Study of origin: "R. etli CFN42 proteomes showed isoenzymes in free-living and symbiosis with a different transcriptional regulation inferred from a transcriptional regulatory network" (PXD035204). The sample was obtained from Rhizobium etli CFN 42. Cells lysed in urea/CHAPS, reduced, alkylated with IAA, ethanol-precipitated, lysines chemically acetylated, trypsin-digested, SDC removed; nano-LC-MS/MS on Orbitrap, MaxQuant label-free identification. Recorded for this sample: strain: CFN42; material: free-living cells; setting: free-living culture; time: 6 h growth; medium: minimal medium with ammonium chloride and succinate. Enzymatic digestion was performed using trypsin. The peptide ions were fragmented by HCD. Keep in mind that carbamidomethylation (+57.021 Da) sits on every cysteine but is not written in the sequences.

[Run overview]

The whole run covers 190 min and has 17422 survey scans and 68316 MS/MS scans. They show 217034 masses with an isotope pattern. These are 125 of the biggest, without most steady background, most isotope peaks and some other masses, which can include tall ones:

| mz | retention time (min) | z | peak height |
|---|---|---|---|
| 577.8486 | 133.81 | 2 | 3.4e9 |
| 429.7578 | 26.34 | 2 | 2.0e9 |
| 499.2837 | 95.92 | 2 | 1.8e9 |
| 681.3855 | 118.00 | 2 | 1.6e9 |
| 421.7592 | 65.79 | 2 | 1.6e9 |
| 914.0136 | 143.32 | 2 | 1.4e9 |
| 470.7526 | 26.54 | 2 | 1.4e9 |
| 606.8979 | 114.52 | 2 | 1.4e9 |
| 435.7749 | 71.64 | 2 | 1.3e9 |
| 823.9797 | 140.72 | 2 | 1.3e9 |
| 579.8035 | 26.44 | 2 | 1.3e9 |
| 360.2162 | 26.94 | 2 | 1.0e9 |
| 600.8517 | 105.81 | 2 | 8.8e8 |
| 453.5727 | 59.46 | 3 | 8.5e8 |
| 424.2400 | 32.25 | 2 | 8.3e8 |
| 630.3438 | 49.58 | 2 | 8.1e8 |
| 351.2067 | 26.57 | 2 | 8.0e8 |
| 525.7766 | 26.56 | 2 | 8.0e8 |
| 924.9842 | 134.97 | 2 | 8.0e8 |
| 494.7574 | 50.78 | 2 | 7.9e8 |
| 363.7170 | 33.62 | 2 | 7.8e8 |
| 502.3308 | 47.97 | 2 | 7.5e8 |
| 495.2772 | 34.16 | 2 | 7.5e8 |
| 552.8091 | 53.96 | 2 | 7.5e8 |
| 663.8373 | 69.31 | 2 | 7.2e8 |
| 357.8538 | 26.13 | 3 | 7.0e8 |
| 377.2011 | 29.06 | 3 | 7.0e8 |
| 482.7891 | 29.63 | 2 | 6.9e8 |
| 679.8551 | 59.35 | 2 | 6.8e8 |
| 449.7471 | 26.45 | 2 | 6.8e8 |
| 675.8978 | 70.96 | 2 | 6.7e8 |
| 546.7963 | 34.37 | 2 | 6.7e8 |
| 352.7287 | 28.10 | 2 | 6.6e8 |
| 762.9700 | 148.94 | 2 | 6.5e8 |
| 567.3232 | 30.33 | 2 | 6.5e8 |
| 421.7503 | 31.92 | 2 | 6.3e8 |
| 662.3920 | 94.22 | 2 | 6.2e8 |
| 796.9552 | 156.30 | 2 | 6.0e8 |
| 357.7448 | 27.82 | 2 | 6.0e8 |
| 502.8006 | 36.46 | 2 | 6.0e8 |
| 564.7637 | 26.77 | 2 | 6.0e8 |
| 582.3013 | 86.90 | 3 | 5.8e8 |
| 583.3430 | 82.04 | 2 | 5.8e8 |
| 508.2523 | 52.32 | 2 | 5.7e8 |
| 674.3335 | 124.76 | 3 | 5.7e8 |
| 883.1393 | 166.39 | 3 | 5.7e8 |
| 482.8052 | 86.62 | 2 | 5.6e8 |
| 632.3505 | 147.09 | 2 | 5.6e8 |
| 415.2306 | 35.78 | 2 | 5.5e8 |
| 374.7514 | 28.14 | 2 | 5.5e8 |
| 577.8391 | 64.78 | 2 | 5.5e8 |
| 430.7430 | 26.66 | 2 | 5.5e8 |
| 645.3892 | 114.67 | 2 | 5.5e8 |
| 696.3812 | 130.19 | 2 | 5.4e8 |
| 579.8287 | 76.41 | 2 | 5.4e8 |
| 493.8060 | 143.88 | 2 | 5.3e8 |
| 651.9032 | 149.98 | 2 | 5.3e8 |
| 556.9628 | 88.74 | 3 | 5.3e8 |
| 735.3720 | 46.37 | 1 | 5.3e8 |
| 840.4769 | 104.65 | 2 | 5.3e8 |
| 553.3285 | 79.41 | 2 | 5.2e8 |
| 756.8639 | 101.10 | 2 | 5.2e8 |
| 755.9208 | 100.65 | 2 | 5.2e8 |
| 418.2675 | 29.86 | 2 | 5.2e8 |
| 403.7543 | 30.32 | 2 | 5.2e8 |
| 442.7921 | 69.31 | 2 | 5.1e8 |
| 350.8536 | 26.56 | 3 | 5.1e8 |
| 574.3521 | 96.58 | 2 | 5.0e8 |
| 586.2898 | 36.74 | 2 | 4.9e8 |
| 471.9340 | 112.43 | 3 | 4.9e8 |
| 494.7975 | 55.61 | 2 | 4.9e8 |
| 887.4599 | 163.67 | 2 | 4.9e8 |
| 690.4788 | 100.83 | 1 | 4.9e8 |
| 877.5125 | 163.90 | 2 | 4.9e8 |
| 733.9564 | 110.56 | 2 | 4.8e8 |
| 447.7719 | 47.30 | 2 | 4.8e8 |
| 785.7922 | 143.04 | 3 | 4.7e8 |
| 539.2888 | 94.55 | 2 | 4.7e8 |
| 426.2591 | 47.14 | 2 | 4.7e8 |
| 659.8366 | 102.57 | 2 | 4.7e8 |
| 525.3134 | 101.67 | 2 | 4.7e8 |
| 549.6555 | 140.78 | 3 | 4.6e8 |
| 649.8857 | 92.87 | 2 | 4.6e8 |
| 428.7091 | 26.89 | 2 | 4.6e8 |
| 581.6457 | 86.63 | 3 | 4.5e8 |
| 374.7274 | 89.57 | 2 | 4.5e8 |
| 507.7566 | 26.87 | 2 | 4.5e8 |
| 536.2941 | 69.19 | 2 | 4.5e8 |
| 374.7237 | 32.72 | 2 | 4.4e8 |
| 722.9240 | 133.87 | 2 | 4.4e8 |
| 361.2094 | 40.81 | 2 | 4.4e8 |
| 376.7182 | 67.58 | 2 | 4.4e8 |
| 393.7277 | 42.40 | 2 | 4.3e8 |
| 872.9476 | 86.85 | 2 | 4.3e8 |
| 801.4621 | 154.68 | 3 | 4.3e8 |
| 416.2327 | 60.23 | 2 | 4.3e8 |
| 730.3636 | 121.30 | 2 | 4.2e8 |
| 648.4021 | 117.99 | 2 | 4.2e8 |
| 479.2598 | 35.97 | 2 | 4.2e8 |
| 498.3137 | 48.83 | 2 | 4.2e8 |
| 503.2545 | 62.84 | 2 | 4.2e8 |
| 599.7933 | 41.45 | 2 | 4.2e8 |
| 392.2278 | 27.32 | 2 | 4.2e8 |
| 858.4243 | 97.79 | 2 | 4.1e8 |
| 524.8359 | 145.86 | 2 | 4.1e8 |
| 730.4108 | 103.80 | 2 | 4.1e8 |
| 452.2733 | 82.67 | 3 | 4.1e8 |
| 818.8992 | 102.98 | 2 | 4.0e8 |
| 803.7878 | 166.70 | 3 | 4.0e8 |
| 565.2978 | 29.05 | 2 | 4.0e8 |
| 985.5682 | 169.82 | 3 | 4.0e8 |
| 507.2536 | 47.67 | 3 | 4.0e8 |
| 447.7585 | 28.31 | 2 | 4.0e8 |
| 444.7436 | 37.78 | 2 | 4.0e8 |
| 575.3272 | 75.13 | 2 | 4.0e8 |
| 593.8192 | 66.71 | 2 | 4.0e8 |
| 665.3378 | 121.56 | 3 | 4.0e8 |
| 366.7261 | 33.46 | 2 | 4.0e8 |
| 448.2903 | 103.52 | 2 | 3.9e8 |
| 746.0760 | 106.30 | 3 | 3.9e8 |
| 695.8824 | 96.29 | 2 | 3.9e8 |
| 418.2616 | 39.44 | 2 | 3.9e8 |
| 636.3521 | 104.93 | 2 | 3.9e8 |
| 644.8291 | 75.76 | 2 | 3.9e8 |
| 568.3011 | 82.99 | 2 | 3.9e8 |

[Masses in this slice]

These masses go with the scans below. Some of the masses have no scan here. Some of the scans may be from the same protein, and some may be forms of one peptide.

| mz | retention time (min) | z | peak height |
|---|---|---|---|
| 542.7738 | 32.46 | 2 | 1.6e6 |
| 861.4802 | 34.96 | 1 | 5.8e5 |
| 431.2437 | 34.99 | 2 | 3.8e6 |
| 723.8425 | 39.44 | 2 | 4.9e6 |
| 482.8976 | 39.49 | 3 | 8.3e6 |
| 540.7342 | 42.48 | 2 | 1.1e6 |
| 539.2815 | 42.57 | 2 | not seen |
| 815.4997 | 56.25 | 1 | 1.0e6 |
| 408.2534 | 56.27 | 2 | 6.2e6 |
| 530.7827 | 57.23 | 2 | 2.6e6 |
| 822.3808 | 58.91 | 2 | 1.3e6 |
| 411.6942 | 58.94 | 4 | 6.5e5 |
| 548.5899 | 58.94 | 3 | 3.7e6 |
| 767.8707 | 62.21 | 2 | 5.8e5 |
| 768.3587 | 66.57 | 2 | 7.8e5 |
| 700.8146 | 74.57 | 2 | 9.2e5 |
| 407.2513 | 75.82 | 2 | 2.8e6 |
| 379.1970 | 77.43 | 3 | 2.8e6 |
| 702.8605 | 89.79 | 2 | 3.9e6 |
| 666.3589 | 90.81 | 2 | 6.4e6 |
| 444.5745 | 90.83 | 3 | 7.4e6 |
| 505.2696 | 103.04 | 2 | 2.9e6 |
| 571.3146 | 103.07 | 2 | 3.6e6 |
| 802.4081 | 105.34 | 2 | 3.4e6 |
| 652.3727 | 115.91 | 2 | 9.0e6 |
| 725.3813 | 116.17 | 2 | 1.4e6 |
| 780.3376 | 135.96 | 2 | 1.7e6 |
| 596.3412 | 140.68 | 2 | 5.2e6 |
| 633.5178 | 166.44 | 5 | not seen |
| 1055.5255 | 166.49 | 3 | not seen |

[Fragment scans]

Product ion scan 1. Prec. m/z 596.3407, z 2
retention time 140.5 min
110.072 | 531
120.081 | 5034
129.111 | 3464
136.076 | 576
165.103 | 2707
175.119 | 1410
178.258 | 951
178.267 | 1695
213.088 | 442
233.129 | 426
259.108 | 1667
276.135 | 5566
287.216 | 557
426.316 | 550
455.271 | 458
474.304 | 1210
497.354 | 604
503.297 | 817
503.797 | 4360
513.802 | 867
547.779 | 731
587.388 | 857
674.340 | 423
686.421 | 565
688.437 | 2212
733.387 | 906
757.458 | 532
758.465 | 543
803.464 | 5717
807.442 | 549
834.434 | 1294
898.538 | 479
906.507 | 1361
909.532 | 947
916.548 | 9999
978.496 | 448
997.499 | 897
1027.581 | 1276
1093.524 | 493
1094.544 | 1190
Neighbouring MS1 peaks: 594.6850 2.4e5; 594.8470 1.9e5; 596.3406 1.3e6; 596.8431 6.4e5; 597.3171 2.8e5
Likeliest peptide: FQIDTISVLR (99%)
Labelled peaks:
* 916.548 = y8
* 803.464 = y7
* 276.135 = b2
* 120.081 = imm. F
* 688.437 = y6
* 259.108 = b2-NH3
* 175.119 = y1
* 1027.581 = y9-NH3
* 474.304 = y4
* 513.802 = y9-H2O 2+
* 587.388 = y5
* 898.538 = y8-H2O

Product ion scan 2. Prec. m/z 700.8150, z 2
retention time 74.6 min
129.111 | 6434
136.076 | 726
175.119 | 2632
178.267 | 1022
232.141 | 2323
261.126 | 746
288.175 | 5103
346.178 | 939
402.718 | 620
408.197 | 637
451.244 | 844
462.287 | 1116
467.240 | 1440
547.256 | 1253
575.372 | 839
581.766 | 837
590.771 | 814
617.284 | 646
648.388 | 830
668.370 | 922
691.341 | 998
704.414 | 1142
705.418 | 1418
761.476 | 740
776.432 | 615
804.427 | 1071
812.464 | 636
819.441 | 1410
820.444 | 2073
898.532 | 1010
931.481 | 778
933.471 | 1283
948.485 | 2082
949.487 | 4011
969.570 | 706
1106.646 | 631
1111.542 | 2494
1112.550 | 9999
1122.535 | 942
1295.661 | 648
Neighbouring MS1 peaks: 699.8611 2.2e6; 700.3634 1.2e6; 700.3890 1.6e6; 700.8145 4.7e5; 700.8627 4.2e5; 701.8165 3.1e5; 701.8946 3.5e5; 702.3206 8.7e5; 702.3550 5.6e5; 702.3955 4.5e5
Likeliest peptide: GRPGWHIECSAM (70%)
Labelled peaks:
* 467.240 = b8 2+
* 933.471 = b8
* 547.256 = b9 2+
* 804.427 = b7
* 691.341 = b6
* 346.178 = b6 2+
* 581.766 = b10-H2O 2+
* 590.771 = b10 2+
* 617.284 = b11-H2O 2+
* 402.718 = b7 2+
* 776.432 = a7

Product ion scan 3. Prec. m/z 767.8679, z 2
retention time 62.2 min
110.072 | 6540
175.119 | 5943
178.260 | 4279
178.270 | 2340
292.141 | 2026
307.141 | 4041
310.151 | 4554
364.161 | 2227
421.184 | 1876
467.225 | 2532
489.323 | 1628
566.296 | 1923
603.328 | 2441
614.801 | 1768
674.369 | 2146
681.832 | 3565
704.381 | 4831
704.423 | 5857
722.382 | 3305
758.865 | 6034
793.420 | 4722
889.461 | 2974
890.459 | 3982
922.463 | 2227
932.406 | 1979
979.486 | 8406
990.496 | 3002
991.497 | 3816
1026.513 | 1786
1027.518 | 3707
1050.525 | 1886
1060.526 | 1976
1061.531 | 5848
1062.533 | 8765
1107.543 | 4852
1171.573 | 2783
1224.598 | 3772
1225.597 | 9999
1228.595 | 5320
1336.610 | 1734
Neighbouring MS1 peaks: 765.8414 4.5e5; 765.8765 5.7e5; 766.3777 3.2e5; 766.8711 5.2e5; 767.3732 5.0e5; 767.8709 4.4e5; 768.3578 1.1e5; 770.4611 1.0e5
Likeliest peptide: GAAGGNGAGEAGVVYER (99%)
Labelled peaks:
* 979.486 = y9
* 758.865 = prec-H2O 2+
* 175.119 = y1
* 1107.543 = y11
* 793.420 = y7
* 722.382 = y6
* 467.225 = y3
* 922.463 = y8
* 566.296 = y4
* 1050.525 = y10

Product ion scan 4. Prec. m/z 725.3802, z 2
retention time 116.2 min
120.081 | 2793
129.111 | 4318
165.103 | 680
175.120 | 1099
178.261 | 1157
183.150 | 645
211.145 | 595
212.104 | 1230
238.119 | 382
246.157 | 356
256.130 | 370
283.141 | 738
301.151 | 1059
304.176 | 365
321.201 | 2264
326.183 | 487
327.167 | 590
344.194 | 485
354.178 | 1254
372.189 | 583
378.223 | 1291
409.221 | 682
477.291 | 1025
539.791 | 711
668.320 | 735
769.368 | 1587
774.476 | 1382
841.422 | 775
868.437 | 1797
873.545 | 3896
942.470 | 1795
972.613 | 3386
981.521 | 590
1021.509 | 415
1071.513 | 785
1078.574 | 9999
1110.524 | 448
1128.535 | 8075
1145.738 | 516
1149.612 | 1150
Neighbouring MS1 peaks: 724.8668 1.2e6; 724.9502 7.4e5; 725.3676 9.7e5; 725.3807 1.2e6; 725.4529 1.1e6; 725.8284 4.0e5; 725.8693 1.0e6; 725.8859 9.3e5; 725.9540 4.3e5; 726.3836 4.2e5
Likeliest peptide: GTAAAPIVTGGFTMR (99%)
Labelled peaks:
* 1078.574 = y10
* 120.081 = imm. F
* 868.437 = y8
* 769.368 = y7
* 354.178 = b5-H2O
* 212.104 = b3-H2O
* 1149.612 = y11
* 175.120 = y1
* 301.151 = b4
* 283.141 = b4-H2O
* 668.320 = y6
* 539.791 = y10 2+
* 183.150 = int. PI-CO
* 211.145 = int. PI
* 981.521 = y9
* 372.189 = b5
* 344.194 = a5

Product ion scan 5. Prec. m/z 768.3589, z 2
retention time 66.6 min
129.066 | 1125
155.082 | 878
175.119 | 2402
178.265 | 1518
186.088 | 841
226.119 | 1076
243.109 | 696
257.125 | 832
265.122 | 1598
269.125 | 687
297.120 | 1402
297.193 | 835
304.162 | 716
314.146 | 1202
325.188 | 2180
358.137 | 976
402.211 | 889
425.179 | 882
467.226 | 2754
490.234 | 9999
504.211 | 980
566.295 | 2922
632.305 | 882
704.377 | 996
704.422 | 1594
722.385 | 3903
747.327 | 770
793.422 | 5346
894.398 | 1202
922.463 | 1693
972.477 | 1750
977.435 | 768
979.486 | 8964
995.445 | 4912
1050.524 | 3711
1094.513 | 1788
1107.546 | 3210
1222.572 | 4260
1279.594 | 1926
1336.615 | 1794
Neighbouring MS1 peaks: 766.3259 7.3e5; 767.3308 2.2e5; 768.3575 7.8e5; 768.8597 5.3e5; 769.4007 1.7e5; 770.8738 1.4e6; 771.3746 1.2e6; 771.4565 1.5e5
Against scan 3, the neutral mass is about 0.98 Da heavier. Recurring here: scan 3's y3, y4, y6, y7, y8, y9, y10 and y11.
Likeliest peptide: GAAGGN[+0.9840]GAGEAGVVYER (99%)
Labelled peaks:
* 979.486 = y9
* 793.422 = y7
* 1222.572 = y12
* 722.385 = y6
* 1050.524 = y10
* 1107.546 = y11
* 566.295 = y4
* 467.226 = y3
* 175.119 = y1
* 1279.594 = y13
* 1336.615 = y14
* 922.463 = y8
* 314.146 = b5
* 129.066 = b2
* 704.377 = y6-H2O
* 186.088 = int. AGG
* 257.125 = b4
* 304.162 = y2

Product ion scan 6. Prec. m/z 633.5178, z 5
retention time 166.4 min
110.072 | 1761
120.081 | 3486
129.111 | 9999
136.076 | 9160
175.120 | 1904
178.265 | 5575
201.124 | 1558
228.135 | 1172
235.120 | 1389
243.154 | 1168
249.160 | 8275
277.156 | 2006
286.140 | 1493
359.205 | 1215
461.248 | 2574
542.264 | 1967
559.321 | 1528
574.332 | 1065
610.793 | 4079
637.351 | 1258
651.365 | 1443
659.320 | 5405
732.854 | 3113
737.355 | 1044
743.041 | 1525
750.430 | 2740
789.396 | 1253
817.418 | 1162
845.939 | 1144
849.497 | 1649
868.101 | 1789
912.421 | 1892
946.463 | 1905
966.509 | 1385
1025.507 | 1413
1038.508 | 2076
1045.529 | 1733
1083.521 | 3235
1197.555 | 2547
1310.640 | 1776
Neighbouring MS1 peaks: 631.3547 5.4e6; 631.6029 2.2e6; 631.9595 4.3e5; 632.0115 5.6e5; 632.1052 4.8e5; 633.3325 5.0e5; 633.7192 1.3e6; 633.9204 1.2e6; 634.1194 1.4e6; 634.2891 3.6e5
Likeliest peptide: YLGDIFDIHGGGLDLIFPHHENEIAQSR (99%)
Labelled peaks:
* 136.076 = imm. Y
* 249.160 = a2
* 659.320 = y11 2+
* 610.793 = y10 2+
* 120.081 = imm. F
* 1083.521 = y9
* 732.854 = y12 2+
* 461.248 = y4
* 277.156 = b2
* 542.264 = y9 2+
* 946.463 = y8
* 175.120 = y1
* 868.101 = y23 3+
* 110.072 = imm. H
* 1045.529 = y19 2+
* 743.041 = y20 3+
* 286.140 = int. LGD
* 235.120 = int. PH
* 789.396 = y13 2+
* 228.135 = int. GGL
* 817.418 = y7
* 845.939 = y14 2+
* 574.332 = y5
* 737.355 = b14 2+

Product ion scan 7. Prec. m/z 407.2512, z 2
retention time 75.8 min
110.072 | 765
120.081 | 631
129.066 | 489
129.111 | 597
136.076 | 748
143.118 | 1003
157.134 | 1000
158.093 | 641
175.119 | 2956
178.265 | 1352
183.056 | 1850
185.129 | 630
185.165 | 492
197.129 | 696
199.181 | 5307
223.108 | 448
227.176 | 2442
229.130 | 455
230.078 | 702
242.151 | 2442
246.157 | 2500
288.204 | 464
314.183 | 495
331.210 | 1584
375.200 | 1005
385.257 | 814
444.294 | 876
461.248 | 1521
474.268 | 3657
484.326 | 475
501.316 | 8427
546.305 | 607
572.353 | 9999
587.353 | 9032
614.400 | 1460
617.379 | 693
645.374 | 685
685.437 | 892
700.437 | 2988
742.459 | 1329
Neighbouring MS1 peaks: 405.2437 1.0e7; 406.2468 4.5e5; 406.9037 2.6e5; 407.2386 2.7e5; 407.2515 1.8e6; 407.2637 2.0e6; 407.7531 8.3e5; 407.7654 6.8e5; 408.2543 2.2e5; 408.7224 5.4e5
Likeliest peptide: AGLAGLGVR (99%)
Labelled peaks:
* 572.353 = y6
* 501.316 = y5
* 175.119 = y1
* 242.151 = b3
* 331.210 = y3
* 742.459 = y8
* 157.134 = int. LA-CO
* 685.437 = y7
* 444.294 = y4
* 158.093 = y1-NH3
* 185.129 = int. LA
* 314.183 = y3-NH3
* 129.066 = b2

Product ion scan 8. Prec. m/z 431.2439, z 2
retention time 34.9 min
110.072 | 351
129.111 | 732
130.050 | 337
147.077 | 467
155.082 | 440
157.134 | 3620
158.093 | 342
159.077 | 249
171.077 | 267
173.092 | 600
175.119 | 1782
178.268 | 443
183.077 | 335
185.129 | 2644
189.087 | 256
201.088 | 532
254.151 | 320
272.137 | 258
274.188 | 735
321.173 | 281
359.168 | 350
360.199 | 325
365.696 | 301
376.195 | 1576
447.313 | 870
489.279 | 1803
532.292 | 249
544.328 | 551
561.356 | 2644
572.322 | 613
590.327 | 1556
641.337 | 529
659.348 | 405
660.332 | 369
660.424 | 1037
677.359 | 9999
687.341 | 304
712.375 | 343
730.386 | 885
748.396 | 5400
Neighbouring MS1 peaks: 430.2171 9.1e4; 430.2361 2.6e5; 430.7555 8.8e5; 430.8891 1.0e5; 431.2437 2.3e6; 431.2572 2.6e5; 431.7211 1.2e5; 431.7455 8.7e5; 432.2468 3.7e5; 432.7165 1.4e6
Likeliest peptide: IASTLSNR (99%)
Labelled peaks:
* 677.359 = y6
* 748.396 = y7
* 157.134 = a2
* 185.129 = b2
* 489.279 = y4
* 175.119 = y1
* 376.195 = y3
* 590.327 = y5
* 730.386 = y7-H2O
* 572.322 = y5-H2O
* 659.348 = y6-H2O
* 660.332 = y6-NH3
* 359.168 = y3-NH3
* 158.093 = y1-NH3
* 254.151 = b3-H2O
* 365.696 = y7-H2O 2+
* 171.077 = int. ST-H2O
* 272.137 = y2-NH3
* 189.087 = int. ST
* 159.077 = int. AS

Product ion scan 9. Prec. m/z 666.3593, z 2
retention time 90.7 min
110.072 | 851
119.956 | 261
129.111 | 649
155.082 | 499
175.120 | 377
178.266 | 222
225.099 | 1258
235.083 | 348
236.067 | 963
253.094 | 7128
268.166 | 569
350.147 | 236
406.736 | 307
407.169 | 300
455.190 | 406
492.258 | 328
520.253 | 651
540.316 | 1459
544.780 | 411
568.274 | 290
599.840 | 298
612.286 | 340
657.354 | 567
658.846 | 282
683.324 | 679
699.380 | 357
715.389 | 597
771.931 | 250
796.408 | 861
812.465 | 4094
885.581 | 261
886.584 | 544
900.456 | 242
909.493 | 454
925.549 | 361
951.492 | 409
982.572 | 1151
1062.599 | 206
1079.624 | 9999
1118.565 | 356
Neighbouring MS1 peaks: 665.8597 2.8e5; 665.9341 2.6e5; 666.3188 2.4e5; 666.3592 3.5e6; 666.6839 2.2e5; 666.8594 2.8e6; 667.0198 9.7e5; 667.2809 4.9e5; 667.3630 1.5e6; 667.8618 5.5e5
Likeliest peptide: DHPGLPLNEAIR (90%)
Labelled peaks:
* 1079.624 = y10
* 253.094 = b2
* 812.465 = y7
* 540.316 = y10 2+
* 225.099 = a2
* 982.572 = y9
* 110.072 = imm. H
* 520.253 = b5
* 268.166 = int. PGL
* 657.354 = prec-H2O 2+
* 155.082 = int. PG
* 175.120 = y1
* 925.549 = y8
* 235.083 = b2-H2O
* 492.258 = a5
* 406.736 = y7 2+
* 407.169 = b4
* 599.840 = y11-H2O 2+
* 350.147 = b3
* 1062.599 = y10-NH3

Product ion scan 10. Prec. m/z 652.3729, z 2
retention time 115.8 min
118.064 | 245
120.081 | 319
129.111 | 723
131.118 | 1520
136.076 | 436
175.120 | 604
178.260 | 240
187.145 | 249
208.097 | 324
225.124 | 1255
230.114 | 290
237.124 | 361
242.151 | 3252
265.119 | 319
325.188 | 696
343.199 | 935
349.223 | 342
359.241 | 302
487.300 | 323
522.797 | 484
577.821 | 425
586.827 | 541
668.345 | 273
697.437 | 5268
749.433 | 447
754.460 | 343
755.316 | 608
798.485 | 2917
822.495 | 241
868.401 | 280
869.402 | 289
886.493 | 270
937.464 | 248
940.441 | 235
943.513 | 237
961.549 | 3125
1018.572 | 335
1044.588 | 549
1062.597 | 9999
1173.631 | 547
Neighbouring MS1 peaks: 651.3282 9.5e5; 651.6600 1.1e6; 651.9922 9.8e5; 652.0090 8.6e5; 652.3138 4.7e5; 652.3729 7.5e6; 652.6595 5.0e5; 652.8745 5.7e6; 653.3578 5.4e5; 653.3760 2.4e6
Likeliest peptide: LQTYTPLQALR (99%)
Labelled peaks:
* 1062.597 = y9
* 697.437 = y6
* 242.151 = b2
* 961.549 = y8
* 798.485 = y7
* 225.124 = b2-NH3
* 343.199 = b3
* 325.188 = b3-H2O
* 175.120 = y1
* 1044.588 = y9-H2O
* 1173.631 = y10-NH3
* 586.827 = y10-H2O 2+
* 522.797 = y9-H2O 2+
* 136.076 = imm. Y
* 237.124 = int. TY-CO
* 349.223 = y6 2+
* 487.300 = y4
* 265.119 = int. TY
* 359.241 = y3
* 230.114 = int. QT

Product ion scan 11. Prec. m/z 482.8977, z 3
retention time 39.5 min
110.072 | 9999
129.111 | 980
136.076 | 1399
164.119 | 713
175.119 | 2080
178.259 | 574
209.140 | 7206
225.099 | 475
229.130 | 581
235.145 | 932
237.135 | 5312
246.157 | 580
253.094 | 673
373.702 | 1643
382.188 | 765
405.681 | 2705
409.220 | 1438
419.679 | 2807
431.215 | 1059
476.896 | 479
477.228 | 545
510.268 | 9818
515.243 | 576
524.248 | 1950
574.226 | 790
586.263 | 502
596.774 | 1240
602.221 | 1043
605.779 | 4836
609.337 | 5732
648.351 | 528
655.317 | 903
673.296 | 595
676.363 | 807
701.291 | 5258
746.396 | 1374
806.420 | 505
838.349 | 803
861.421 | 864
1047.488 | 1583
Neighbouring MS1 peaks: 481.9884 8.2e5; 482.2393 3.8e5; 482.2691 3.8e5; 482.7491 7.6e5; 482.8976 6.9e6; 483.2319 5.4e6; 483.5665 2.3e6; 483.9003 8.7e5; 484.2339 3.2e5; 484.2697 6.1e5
Likeliest peptide: HVYGEDHVTYAR (99%)
Labelled peaks:
* 110.072 = imm. H
* 510.268 = y4
* 209.140 = a2
* 609.337 = y5
* 237.135 = b2
* 701.291 = b6
* 605.779 = y10 2+
* 419.679 = b7 2+
* 175.119 = y1
* 524.248 = y9 2+
* 373.702 = y6 2+
* 1047.488 = y9
* 409.220 = y3
* 136.076 = imm. Y
* 746.396 = y6
* 596.774 = y10-H2O 2+
* 431.215 = y7 2+
* 655.317 = y11 2+
* 861.421 = y7
* 838.349 = b7
* 382.188 = b3-H2O
* 253.094 = int. DH
* 673.296 = a6
* 229.130 = y2-NH3
* 246.157 = y2
* 515.243 = y9-H2O 2+
* 477.228 = prec-H2O 3+ M+1
* 586.263 = b5
* 476.896 = prec-H2O 3+
* 225.099 = int. DH-CO

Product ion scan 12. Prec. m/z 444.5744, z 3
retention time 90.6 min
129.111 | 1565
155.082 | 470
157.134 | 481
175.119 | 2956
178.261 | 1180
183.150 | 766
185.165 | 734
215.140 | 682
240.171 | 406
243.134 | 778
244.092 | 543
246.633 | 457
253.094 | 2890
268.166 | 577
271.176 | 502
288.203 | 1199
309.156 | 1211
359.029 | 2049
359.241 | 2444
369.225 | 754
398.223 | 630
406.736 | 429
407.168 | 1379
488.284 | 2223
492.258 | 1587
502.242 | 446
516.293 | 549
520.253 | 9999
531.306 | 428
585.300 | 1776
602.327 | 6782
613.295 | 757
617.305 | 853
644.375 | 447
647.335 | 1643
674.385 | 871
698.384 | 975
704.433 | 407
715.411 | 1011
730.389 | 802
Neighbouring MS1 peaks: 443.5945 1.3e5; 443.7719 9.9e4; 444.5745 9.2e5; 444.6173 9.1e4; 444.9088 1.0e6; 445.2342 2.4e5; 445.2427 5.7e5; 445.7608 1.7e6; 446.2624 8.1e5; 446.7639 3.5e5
Same neutral mass as scan 9, at another charge and at about the same time. Recurring here: scan 9's b2, b4, b5, y1 and y7 2+.
Likeliest peptide: DHPGLPLNEAIR (99%)
Labelled peaks:
* 520.253 = b5
* 602.327 = y5
* 175.119 = y1
* 253.094 = b2
* 359.241 = y3
* 488.284 = y4
* 585.300 = y5-NH3
* 492.258 = a5
* 407.168 = b4
* 309.156 = b6 2+
* 288.203 = y2
* 715.411 = y6
* 698.384 = y6-NH3
* 617.305 = b6
* 730.389 = b7
* 398.223 = y7-NH3 2+
* 268.166 = int. PGL
* 244.092 = int. NE
* 271.176 = y2-NH3
* 155.082 = int. PG
* 502.242 = b5-H2O
* 406.736 = y7 2+
* 531.306 = y10-H2O 2+

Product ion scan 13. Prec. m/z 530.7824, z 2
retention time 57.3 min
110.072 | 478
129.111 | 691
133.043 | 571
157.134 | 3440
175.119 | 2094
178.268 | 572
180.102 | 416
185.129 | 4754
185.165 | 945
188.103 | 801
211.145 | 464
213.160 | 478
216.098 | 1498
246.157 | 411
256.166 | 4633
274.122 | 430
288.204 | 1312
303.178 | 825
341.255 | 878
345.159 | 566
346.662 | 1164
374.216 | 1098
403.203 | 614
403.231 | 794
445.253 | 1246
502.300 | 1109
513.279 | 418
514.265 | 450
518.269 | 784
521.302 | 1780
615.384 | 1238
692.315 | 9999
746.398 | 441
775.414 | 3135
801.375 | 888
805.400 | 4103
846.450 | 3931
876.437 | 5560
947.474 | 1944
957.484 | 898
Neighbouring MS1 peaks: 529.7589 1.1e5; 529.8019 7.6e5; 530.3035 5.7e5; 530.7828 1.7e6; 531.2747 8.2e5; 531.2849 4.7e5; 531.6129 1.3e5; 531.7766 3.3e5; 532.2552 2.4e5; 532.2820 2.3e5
Likeliest peptide: LAALCSAAGAR (99%)
Labelled peaks:
* 692.315 = y7
* 876.437 = y9
* 185.129 = b2
* 256.166 = b3
* 805.400 = y8
* 157.134 = a2
* 175.119 = y1
* 947.474 = y10
* 445.253 = y5
* 346.662 = y7 2+
* 374.216 = y4
* 303.178 = y3
* 403.203 = y8 2+
* 133.043 = imm. C(cam)
* 345.159 = int. ALC
* 274.122 = int. LC
* 246.157 = y2

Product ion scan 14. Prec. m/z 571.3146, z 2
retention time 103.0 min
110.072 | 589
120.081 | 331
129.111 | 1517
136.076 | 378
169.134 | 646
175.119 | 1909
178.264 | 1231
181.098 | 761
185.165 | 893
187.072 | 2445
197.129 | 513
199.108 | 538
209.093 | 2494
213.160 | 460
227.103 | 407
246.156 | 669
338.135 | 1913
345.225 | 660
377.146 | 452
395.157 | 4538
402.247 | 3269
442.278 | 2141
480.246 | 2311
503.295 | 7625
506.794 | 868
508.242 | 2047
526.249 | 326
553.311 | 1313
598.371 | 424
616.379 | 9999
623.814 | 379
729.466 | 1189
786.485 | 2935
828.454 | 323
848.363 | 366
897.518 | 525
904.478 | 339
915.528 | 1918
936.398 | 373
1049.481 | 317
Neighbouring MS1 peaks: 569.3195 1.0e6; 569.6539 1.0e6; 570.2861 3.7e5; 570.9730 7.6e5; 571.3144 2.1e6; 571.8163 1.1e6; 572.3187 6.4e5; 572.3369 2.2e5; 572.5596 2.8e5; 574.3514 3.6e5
Likeliest peptide: EPEGLLTGGLR (99%)
Labelled peaks:
* 616.379 = y6
* 503.295 = y5
* 395.157 = b4-H2O
* 402.247 = y4
* 786.485 = y8
* 209.093 = b2-H2O
* 187.072 = int. EG
* 508.242 = b5-H2O
* 915.528 = y9
* 338.135 = b3-H2O
* 175.119 = y1
* 729.466 = y7
* 506.794 = y10 2+
* 345.225 = y3
* 199.108 = a2
* 897.518 = y9-H2O
* 598.371 = y6-H2O
* 227.103 = b2
* 526.249 = b5

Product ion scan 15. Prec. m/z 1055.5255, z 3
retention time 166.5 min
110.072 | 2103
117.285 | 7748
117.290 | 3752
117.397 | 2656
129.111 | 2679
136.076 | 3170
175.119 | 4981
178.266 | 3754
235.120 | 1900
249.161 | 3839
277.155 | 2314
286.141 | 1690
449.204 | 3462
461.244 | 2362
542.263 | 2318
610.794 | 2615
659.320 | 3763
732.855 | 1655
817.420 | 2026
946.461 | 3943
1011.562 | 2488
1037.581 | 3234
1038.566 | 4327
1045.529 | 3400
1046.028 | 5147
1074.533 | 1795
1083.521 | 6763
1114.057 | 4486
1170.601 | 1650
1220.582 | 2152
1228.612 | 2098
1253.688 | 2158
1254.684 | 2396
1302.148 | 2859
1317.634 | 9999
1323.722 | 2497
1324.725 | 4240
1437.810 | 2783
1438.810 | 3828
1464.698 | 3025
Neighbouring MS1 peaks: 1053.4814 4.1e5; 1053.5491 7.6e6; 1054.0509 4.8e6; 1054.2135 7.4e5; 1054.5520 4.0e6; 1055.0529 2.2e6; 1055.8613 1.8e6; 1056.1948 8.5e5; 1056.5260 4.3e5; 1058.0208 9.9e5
Likeliest peptide: YLGDIFDIHGGGLDLIFPHHENEIAQSR isolated at M+1 (90%)
Labelled peaks:
* 1317.634 = y11
* 1083.521 = y9
* 1046.028 = y19 2+ M+1
* 175.119 = y1
* 1114.057 = y20 2+
* 946.461 = y8
* 249.161 = a2
* 659.320 = y11 2+
* 449.204 = b4
* 1045.529 = y19 2+
* 136.076 = imm. Y
* 1464.698 = y12
* 610.794 = y10 2+
* 461.244 = y4
* 542.263 = y9 2+
* 277.155 = b2
* 1220.582 = y10
* 110.072 = imm. H
* 817.420 = y7
* 235.120 = int. PH
* 1074.533 = b9
* 286.141 = int. LGD
* 732.855 = y12 2+
* 1170.601 = y21 2+

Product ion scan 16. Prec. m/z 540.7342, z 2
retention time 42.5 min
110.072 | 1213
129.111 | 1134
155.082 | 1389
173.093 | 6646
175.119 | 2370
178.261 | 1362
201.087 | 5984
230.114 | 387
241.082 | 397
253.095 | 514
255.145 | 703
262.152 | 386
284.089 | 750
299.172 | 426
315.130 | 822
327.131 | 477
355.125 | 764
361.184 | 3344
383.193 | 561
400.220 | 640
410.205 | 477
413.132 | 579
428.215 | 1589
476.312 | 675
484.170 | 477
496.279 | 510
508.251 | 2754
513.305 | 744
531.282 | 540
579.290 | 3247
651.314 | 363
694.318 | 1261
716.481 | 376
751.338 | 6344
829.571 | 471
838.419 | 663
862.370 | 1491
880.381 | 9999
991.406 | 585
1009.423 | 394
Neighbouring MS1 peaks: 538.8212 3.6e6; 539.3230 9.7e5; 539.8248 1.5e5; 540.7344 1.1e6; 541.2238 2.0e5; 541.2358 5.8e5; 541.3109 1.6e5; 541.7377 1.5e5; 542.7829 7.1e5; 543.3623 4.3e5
Likeliest peptide: AEEGDAFGER (99%)
Labelled peaks:
* 880.381 = y8
* 173.093 = a2
* 751.338 = y7
* 201.087 = b2
* 361.184 = y3
* 579.290 = y5
* 508.251 = y4
* 175.119 = y1
* 862.370 = y8-H2O
* 694.318 = y6
* 991.406 = y9-H2O
* 484.170 = b5-H2O
* 1009.423 = y9

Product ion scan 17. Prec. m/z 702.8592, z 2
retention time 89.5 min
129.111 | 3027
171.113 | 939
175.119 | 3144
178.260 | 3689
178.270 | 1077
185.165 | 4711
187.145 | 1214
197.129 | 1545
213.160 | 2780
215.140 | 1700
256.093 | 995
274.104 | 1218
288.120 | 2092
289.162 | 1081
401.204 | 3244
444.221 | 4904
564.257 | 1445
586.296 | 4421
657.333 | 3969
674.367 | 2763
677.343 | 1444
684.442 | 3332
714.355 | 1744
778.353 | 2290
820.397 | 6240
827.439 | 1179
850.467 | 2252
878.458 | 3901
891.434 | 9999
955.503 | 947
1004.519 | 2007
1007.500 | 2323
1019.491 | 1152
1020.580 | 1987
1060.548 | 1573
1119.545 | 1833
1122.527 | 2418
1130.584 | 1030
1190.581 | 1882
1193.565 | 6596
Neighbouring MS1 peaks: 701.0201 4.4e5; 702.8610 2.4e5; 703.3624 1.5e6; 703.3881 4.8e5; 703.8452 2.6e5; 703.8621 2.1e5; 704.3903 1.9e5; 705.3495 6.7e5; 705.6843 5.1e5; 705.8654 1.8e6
Likeliest peptide: LTADIAYAPAENR (99%)
Labelled peaks:
* 891.434 = y8
* 820.397 = y7
* 586.296 = y5
* 657.333 = y6
* 401.204 = b4
* 175.119 = y1
* 288.120 = int. TAD
* 1004.519 = y9
* 1190.581 = y11
* 1119.545 = y10
* 215.140 = b2
* 197.129 = b2-H2O
* 187.145 = a2
* 289.162 = y2

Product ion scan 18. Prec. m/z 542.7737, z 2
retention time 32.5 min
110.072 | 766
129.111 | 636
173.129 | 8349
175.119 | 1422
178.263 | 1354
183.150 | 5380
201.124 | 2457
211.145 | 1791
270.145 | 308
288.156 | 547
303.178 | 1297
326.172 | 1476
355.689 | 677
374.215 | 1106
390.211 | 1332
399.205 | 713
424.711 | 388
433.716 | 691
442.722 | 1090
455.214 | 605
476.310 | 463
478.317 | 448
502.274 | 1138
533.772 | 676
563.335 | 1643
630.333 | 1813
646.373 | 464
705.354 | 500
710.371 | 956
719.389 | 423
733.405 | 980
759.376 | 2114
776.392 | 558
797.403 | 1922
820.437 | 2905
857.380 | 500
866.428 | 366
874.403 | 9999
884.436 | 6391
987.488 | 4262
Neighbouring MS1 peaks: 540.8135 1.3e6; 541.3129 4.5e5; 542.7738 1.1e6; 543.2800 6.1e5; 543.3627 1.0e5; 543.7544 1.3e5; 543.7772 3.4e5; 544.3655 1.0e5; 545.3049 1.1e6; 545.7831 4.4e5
Likeliest peptide: PLDEQQAGAR (99%)
Labelled peaks:
* 874.403 = y8
* 183.150 = a2
* 987.488 = y9
* 759.376 = y7
* 630.333 = y6
* 211.145 = b2
* 326.172 = b3
* 175.119 = y1
* 303.178 = y3
* 502.274 = y5
* 374.215 = y4
* 533.772 = prec-H2O 2+
* 455.214 = b4
* 857.380 = y8-NH3

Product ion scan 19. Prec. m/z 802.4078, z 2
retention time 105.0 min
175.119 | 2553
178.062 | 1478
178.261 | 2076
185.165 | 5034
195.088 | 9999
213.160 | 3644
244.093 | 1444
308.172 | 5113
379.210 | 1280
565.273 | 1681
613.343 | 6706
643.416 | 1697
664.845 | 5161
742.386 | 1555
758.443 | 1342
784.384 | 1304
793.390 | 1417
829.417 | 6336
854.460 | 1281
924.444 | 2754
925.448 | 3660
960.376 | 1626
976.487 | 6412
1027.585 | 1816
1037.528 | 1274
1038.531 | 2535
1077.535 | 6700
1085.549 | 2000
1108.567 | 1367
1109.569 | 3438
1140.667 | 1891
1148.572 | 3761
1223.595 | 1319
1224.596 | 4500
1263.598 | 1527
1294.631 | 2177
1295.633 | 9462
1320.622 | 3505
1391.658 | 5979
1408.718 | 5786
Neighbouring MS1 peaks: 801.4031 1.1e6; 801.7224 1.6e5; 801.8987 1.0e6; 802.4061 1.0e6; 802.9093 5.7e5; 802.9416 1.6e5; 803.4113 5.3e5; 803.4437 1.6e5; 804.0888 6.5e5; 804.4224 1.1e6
Likeliest peptide: LVAGDATFSEPNLNR (99%)
Labelled peaks:
* 613.343 = y5
* 1077.535 = y9
* 976.487 = y8
* 829.417 = y7
* 1391.658 = y13
* 185.165 = a2
* 1148.572 = y10
* 213.160 = b2
* 1320.622 = y12
* 175.119 = y1
* 742.386 = y6
* 1263.598 = y11
* 244.093 = int. AGD
Probably co-isolated: GHIADAISETGFEVR [z=2] - b2 195.088, b3 308.172, b4 379.210, b6 565.273, y8 924.444, y9 1037.528, y10 1108.567, y11 1223.595, y12 1294.631

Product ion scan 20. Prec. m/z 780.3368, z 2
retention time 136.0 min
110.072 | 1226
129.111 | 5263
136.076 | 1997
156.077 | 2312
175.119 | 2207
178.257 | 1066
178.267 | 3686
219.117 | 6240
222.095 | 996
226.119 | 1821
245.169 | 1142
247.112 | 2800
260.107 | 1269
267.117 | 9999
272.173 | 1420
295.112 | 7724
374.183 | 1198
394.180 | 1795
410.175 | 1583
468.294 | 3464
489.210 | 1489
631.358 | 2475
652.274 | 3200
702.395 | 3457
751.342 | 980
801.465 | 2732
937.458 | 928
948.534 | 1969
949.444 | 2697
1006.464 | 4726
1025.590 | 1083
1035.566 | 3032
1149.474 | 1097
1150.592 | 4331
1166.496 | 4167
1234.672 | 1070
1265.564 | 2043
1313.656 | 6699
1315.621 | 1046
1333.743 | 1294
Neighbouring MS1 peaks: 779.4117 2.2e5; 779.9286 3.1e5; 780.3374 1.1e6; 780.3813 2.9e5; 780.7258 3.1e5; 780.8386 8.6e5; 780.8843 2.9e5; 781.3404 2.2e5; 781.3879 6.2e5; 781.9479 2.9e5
Likeliest peptide: MYVCGPTVYDFAH (99%)
Labelled peaks:
* 267.117 = a2
* 295.112 = b2
* 1006.464 = y9
* 1166.496 = y10
* 652.274 = y5
* 949.444 = y8
* 156.077 = y1
* 1265.564 = y11
* 136.076 = imm. Y
* 394.180 = b3
* 489.210 = y4
* 260.107 = int. VC
* 110.072 = imm. H
* 374.183 = y3
* 751.342 = y6

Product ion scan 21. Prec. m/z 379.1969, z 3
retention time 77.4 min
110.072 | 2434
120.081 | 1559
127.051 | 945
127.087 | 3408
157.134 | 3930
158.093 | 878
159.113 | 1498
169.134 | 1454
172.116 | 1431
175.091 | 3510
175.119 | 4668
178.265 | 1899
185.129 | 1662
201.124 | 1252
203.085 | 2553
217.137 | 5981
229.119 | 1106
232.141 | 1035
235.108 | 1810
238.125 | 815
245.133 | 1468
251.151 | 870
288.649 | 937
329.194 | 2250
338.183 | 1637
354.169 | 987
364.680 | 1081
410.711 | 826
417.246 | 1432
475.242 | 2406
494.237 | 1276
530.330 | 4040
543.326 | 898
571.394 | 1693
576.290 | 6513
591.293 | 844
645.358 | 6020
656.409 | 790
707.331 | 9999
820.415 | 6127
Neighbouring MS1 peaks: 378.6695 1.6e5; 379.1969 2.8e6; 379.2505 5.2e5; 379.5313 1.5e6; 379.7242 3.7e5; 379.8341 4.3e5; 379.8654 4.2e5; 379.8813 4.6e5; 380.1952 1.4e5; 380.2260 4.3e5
Likeliest peptide: LAMLMTHYR (99%)
Labelled peaks:
* 707.331 = y5
* 576.290 = y4
* 820.415 = y6
* 217.137 = int. ML-CO
* 175.119 = y1
* 157.134 = a2
* 175.091 = int. AM-CO
* 203.085 = int. AM
* 110.072 = imm. H
* 475.242 = y3
* 185.129 = b2
* 338.183 = y2
* 245.133 = int. ML
* 354.169 = y5 2+
* 288.649 = y4 2+
* 158.093 = y1-NH3
* 410.711 = y6 2+
* 238.125 = y3 2+

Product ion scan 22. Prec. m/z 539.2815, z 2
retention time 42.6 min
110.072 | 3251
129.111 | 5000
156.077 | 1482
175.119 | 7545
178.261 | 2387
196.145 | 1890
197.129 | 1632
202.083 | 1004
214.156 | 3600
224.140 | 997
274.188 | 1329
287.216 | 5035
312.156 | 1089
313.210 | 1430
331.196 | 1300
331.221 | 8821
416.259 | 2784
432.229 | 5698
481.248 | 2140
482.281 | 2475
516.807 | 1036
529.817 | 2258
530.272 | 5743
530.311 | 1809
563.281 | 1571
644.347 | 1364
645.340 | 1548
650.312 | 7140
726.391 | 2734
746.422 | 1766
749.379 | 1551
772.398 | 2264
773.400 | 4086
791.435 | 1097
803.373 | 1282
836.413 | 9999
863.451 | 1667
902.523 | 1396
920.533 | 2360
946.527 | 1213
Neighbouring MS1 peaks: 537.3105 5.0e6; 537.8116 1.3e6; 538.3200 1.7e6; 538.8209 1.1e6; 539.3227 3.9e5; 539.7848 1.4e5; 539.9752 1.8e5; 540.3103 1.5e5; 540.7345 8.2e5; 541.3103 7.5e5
Likeliest peptide: QISVSTTGER (99%)
Labelled peaks:
* 836.413 = y8
* 175.119 = y1
* 650.312 = y6
* 530.272 = prec-H2O 2+
* 214.156 = a2
* 563.281 = y5
* 749.379 = y7
* 312.156 = b3-NH3
* 224.140 = b2-H2O

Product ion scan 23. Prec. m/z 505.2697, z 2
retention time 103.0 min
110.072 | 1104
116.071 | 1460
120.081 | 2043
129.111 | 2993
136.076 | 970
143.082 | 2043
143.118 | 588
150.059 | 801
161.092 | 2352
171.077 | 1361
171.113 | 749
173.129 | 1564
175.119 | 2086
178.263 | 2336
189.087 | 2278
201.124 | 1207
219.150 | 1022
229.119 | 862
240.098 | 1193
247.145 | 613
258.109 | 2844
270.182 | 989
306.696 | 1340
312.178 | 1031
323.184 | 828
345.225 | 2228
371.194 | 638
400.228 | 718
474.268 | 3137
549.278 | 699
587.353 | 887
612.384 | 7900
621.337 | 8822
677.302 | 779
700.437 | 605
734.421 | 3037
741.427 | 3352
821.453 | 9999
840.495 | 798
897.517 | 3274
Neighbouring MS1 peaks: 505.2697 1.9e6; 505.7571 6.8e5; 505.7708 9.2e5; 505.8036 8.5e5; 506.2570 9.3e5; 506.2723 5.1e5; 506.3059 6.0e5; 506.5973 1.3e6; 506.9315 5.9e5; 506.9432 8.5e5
Likeliest peptide: STSLFEGLR (99%)
Labelled peaks:
* 821.453 = y7
* 621.337 = y5
* 474.268 = y4
* 734.421 = y6
* 258.109 = b3-H2O
* 161.092 = a2
* 189.087 = b2
* 345.225 = y3
* 175.119 = y1
* 120.081 = imm. F
* 173.129 = int. SL-CO
* 171.077 = b2-H2O
* 201.124 = int. SL
* 171.113 = int. GL
* 371.194 = b4-H2O
* 143.118 = int. GL-CO

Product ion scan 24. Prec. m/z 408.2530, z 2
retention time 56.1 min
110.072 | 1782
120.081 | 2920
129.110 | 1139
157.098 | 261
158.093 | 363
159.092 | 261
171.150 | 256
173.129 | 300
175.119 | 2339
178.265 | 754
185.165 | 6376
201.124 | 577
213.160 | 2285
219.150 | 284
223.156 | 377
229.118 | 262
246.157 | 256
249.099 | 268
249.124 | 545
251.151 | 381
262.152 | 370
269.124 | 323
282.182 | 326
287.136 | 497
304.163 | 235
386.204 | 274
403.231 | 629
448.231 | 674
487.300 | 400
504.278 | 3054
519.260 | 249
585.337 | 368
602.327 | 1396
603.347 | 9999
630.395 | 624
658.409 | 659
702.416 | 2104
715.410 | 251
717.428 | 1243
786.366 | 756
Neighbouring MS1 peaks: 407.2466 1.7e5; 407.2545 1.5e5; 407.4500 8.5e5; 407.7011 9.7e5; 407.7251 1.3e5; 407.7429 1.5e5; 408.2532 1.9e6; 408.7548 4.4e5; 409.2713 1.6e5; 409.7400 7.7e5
Likeliest peptide: IVVTVER (99%)
Labelled peaks:
* 603.347 = y5
* 185.165 = a2
* 504.278 = y4
* 175.119 = y1
* 213.160 = b2
* 702.416 = y6
* 403.231 = y3
* 201.124 = int. VT
* 287.136 = y2-NH3
* 585.337 = y5-H2O
* 158.093 = y1-NH3
* 173.129 = int. VT-CO
* 386.204 = y3-NH3
* 229.118 = int. VE
* 304.163 = y2

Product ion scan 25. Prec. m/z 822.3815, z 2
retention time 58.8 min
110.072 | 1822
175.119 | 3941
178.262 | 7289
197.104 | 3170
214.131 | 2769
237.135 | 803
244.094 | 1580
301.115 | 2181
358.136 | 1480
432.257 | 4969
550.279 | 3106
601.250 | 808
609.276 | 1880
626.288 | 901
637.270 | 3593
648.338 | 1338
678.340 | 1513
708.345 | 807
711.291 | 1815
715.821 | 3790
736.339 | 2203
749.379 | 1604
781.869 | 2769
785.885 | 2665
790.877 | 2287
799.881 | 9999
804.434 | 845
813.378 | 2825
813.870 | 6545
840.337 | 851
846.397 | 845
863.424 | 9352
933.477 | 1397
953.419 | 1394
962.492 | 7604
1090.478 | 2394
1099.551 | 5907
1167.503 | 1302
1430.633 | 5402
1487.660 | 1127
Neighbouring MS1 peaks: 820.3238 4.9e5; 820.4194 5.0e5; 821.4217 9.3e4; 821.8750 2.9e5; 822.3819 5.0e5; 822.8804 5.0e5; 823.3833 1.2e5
Likeliest peptide: GRPGWHIECSAMSR (99%)
Labelled peaks:
* 813.870 = prec-NH3 2+
* 1430.633 = y12
* 175.119 = y1
* 715.821 = y12 2+
* 197.104 = b2-NH3
* 813.378 = prec-H2O 2+
* 214.131 = b2
* 1090.478 = y9
* 110.072 = imm. H
* 711.291 = y6
* 933.477 = b8
* 953.419 = y8
* 626.288 = b11 2+
* 840.337 = y7
* 804.434 = b7

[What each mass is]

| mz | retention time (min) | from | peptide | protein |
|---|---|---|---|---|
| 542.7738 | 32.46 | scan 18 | PLDEQQAGAR | cysS |
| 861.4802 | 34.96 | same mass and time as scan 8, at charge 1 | IASTLSNR | Hypothetical conserved protein (Q2K3J0) |
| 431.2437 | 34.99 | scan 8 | IASTLSNR | Hypothetical conserved protein (Q2K3J0) |
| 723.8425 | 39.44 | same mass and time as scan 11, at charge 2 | HVYGEDHVTYAR | cysS |
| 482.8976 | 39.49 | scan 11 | HVYGEDHVTYAR | cysS |
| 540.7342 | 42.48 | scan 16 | AEEGDAFGER | Probable L-ribulokinase protein (Q2K405) |
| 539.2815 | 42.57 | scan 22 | QISVSTTGER | Probable L-ribulokinase protein (Q2K405) |
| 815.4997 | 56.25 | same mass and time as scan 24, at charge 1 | IVVTVER | Zinc metalloprotease (Q2K8Y1) |
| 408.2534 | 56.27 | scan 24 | IVVTVER | Zinc metalloprotease (Q2K8Y1) |
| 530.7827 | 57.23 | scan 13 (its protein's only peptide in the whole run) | LAALCSAAGAR | Transcriptional regulator protein, TetR family (Q2K0U5) (rests on one peptide) |
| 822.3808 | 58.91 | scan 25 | GRPGWHIECSAMSR | cysS |
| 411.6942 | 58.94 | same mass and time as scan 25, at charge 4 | GRPGWHIECSAMSR | cysS |
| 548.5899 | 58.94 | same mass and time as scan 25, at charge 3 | GRPGWHIECSAMSR | cysS |
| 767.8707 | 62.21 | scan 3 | GAAGGNGAGEAGVVYER | Hypothetical conserved protein (Q2K3J0) |
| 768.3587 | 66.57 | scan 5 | GAAGGN[+0.9840]GAGEAGVVYER | Hypothetical conserved protein (Q2K3J0) |
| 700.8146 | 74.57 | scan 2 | GRPGWHIECSAM (uncertain) | cysS, if the peptide is right |
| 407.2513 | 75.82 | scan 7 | AGLAGLGVR | Hypothetical conserved protein (Q2K3J0) |
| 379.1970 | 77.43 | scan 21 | LAMLMTHYR | cysS |
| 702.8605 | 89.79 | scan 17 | LTADIAYAPAENR | Hypothetical conserved protein (Q2K3J0) |
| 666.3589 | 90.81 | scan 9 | DHPGLPLNEAIR | cysS |
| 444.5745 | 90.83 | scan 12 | DHPGLPLNEAIR | cysS |
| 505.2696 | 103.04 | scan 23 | STSLFEGLR | Hypothetical conserved protein (Q2K3J0) |
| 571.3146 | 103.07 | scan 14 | EPEGLLTGGLR | Hypothetical conserved protein (Q2K3J0) |
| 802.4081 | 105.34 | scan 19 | LVAGDATFSEPNLNR | Hypothetical conserved protein (Q2K3J0) |
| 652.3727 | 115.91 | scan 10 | LQTYTPLQALR | Zinc metalloprotease (Q2K8Y1) |
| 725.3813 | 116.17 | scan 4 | GTAAAPIVTGGFTMR | Hypothetical conserved protein (Q2K3J0) |
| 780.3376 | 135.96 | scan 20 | MYVCGPTVYDFAH | cysS |
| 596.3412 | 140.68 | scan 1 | FQIDTISVLR | Hypothetical conserved protein (Q2K3J0) |
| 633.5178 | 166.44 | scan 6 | YLGDIFDIHGGGLDLIFPHHENEIAQSR | cysS |
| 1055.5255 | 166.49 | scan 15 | YLGDIFDIHGGGLDLIFPHHENEIAQSR isolated at M+1 | cysS |

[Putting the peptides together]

- Scans 1, 3, 4, 5, 7, 8, 14, 17, 19 and 23: 9 peptides of Hypothetical conserved protein (RHE_CH03849, Q2K3J0). These scans cover residues 47-54, 62-72, 110-119, 195-207, 426-440, 1131-1139, 1940-1954, 2055-2063 and 2121-2137 of its 2139 residues.
- Scans 6, 9, 11, 12, 15, 18, 20, 21 and 25: 7 peptides of Cysteine--tRNA ligase (cysS, Q2KAA8). These scans cover residues 30-42, 61-72, 88-99, 171-180, 213-226, 228-255 and 311-319 of its 458 residues. Scan 2 may belong here too.
- Scans 10 and 24: 2 peptides of Zinc metalloprotease (RHE_CH01919, Q2K8Y1). These scans cover residues 195-201 and 243-253 of its 375 residues.
- Scans 16 and 22: 2 peptides of Probable L-ribulokinase protein (RHE_CH03676, Q2K405). These scans cover residues 93-102 and 355-364 of its 526 residues.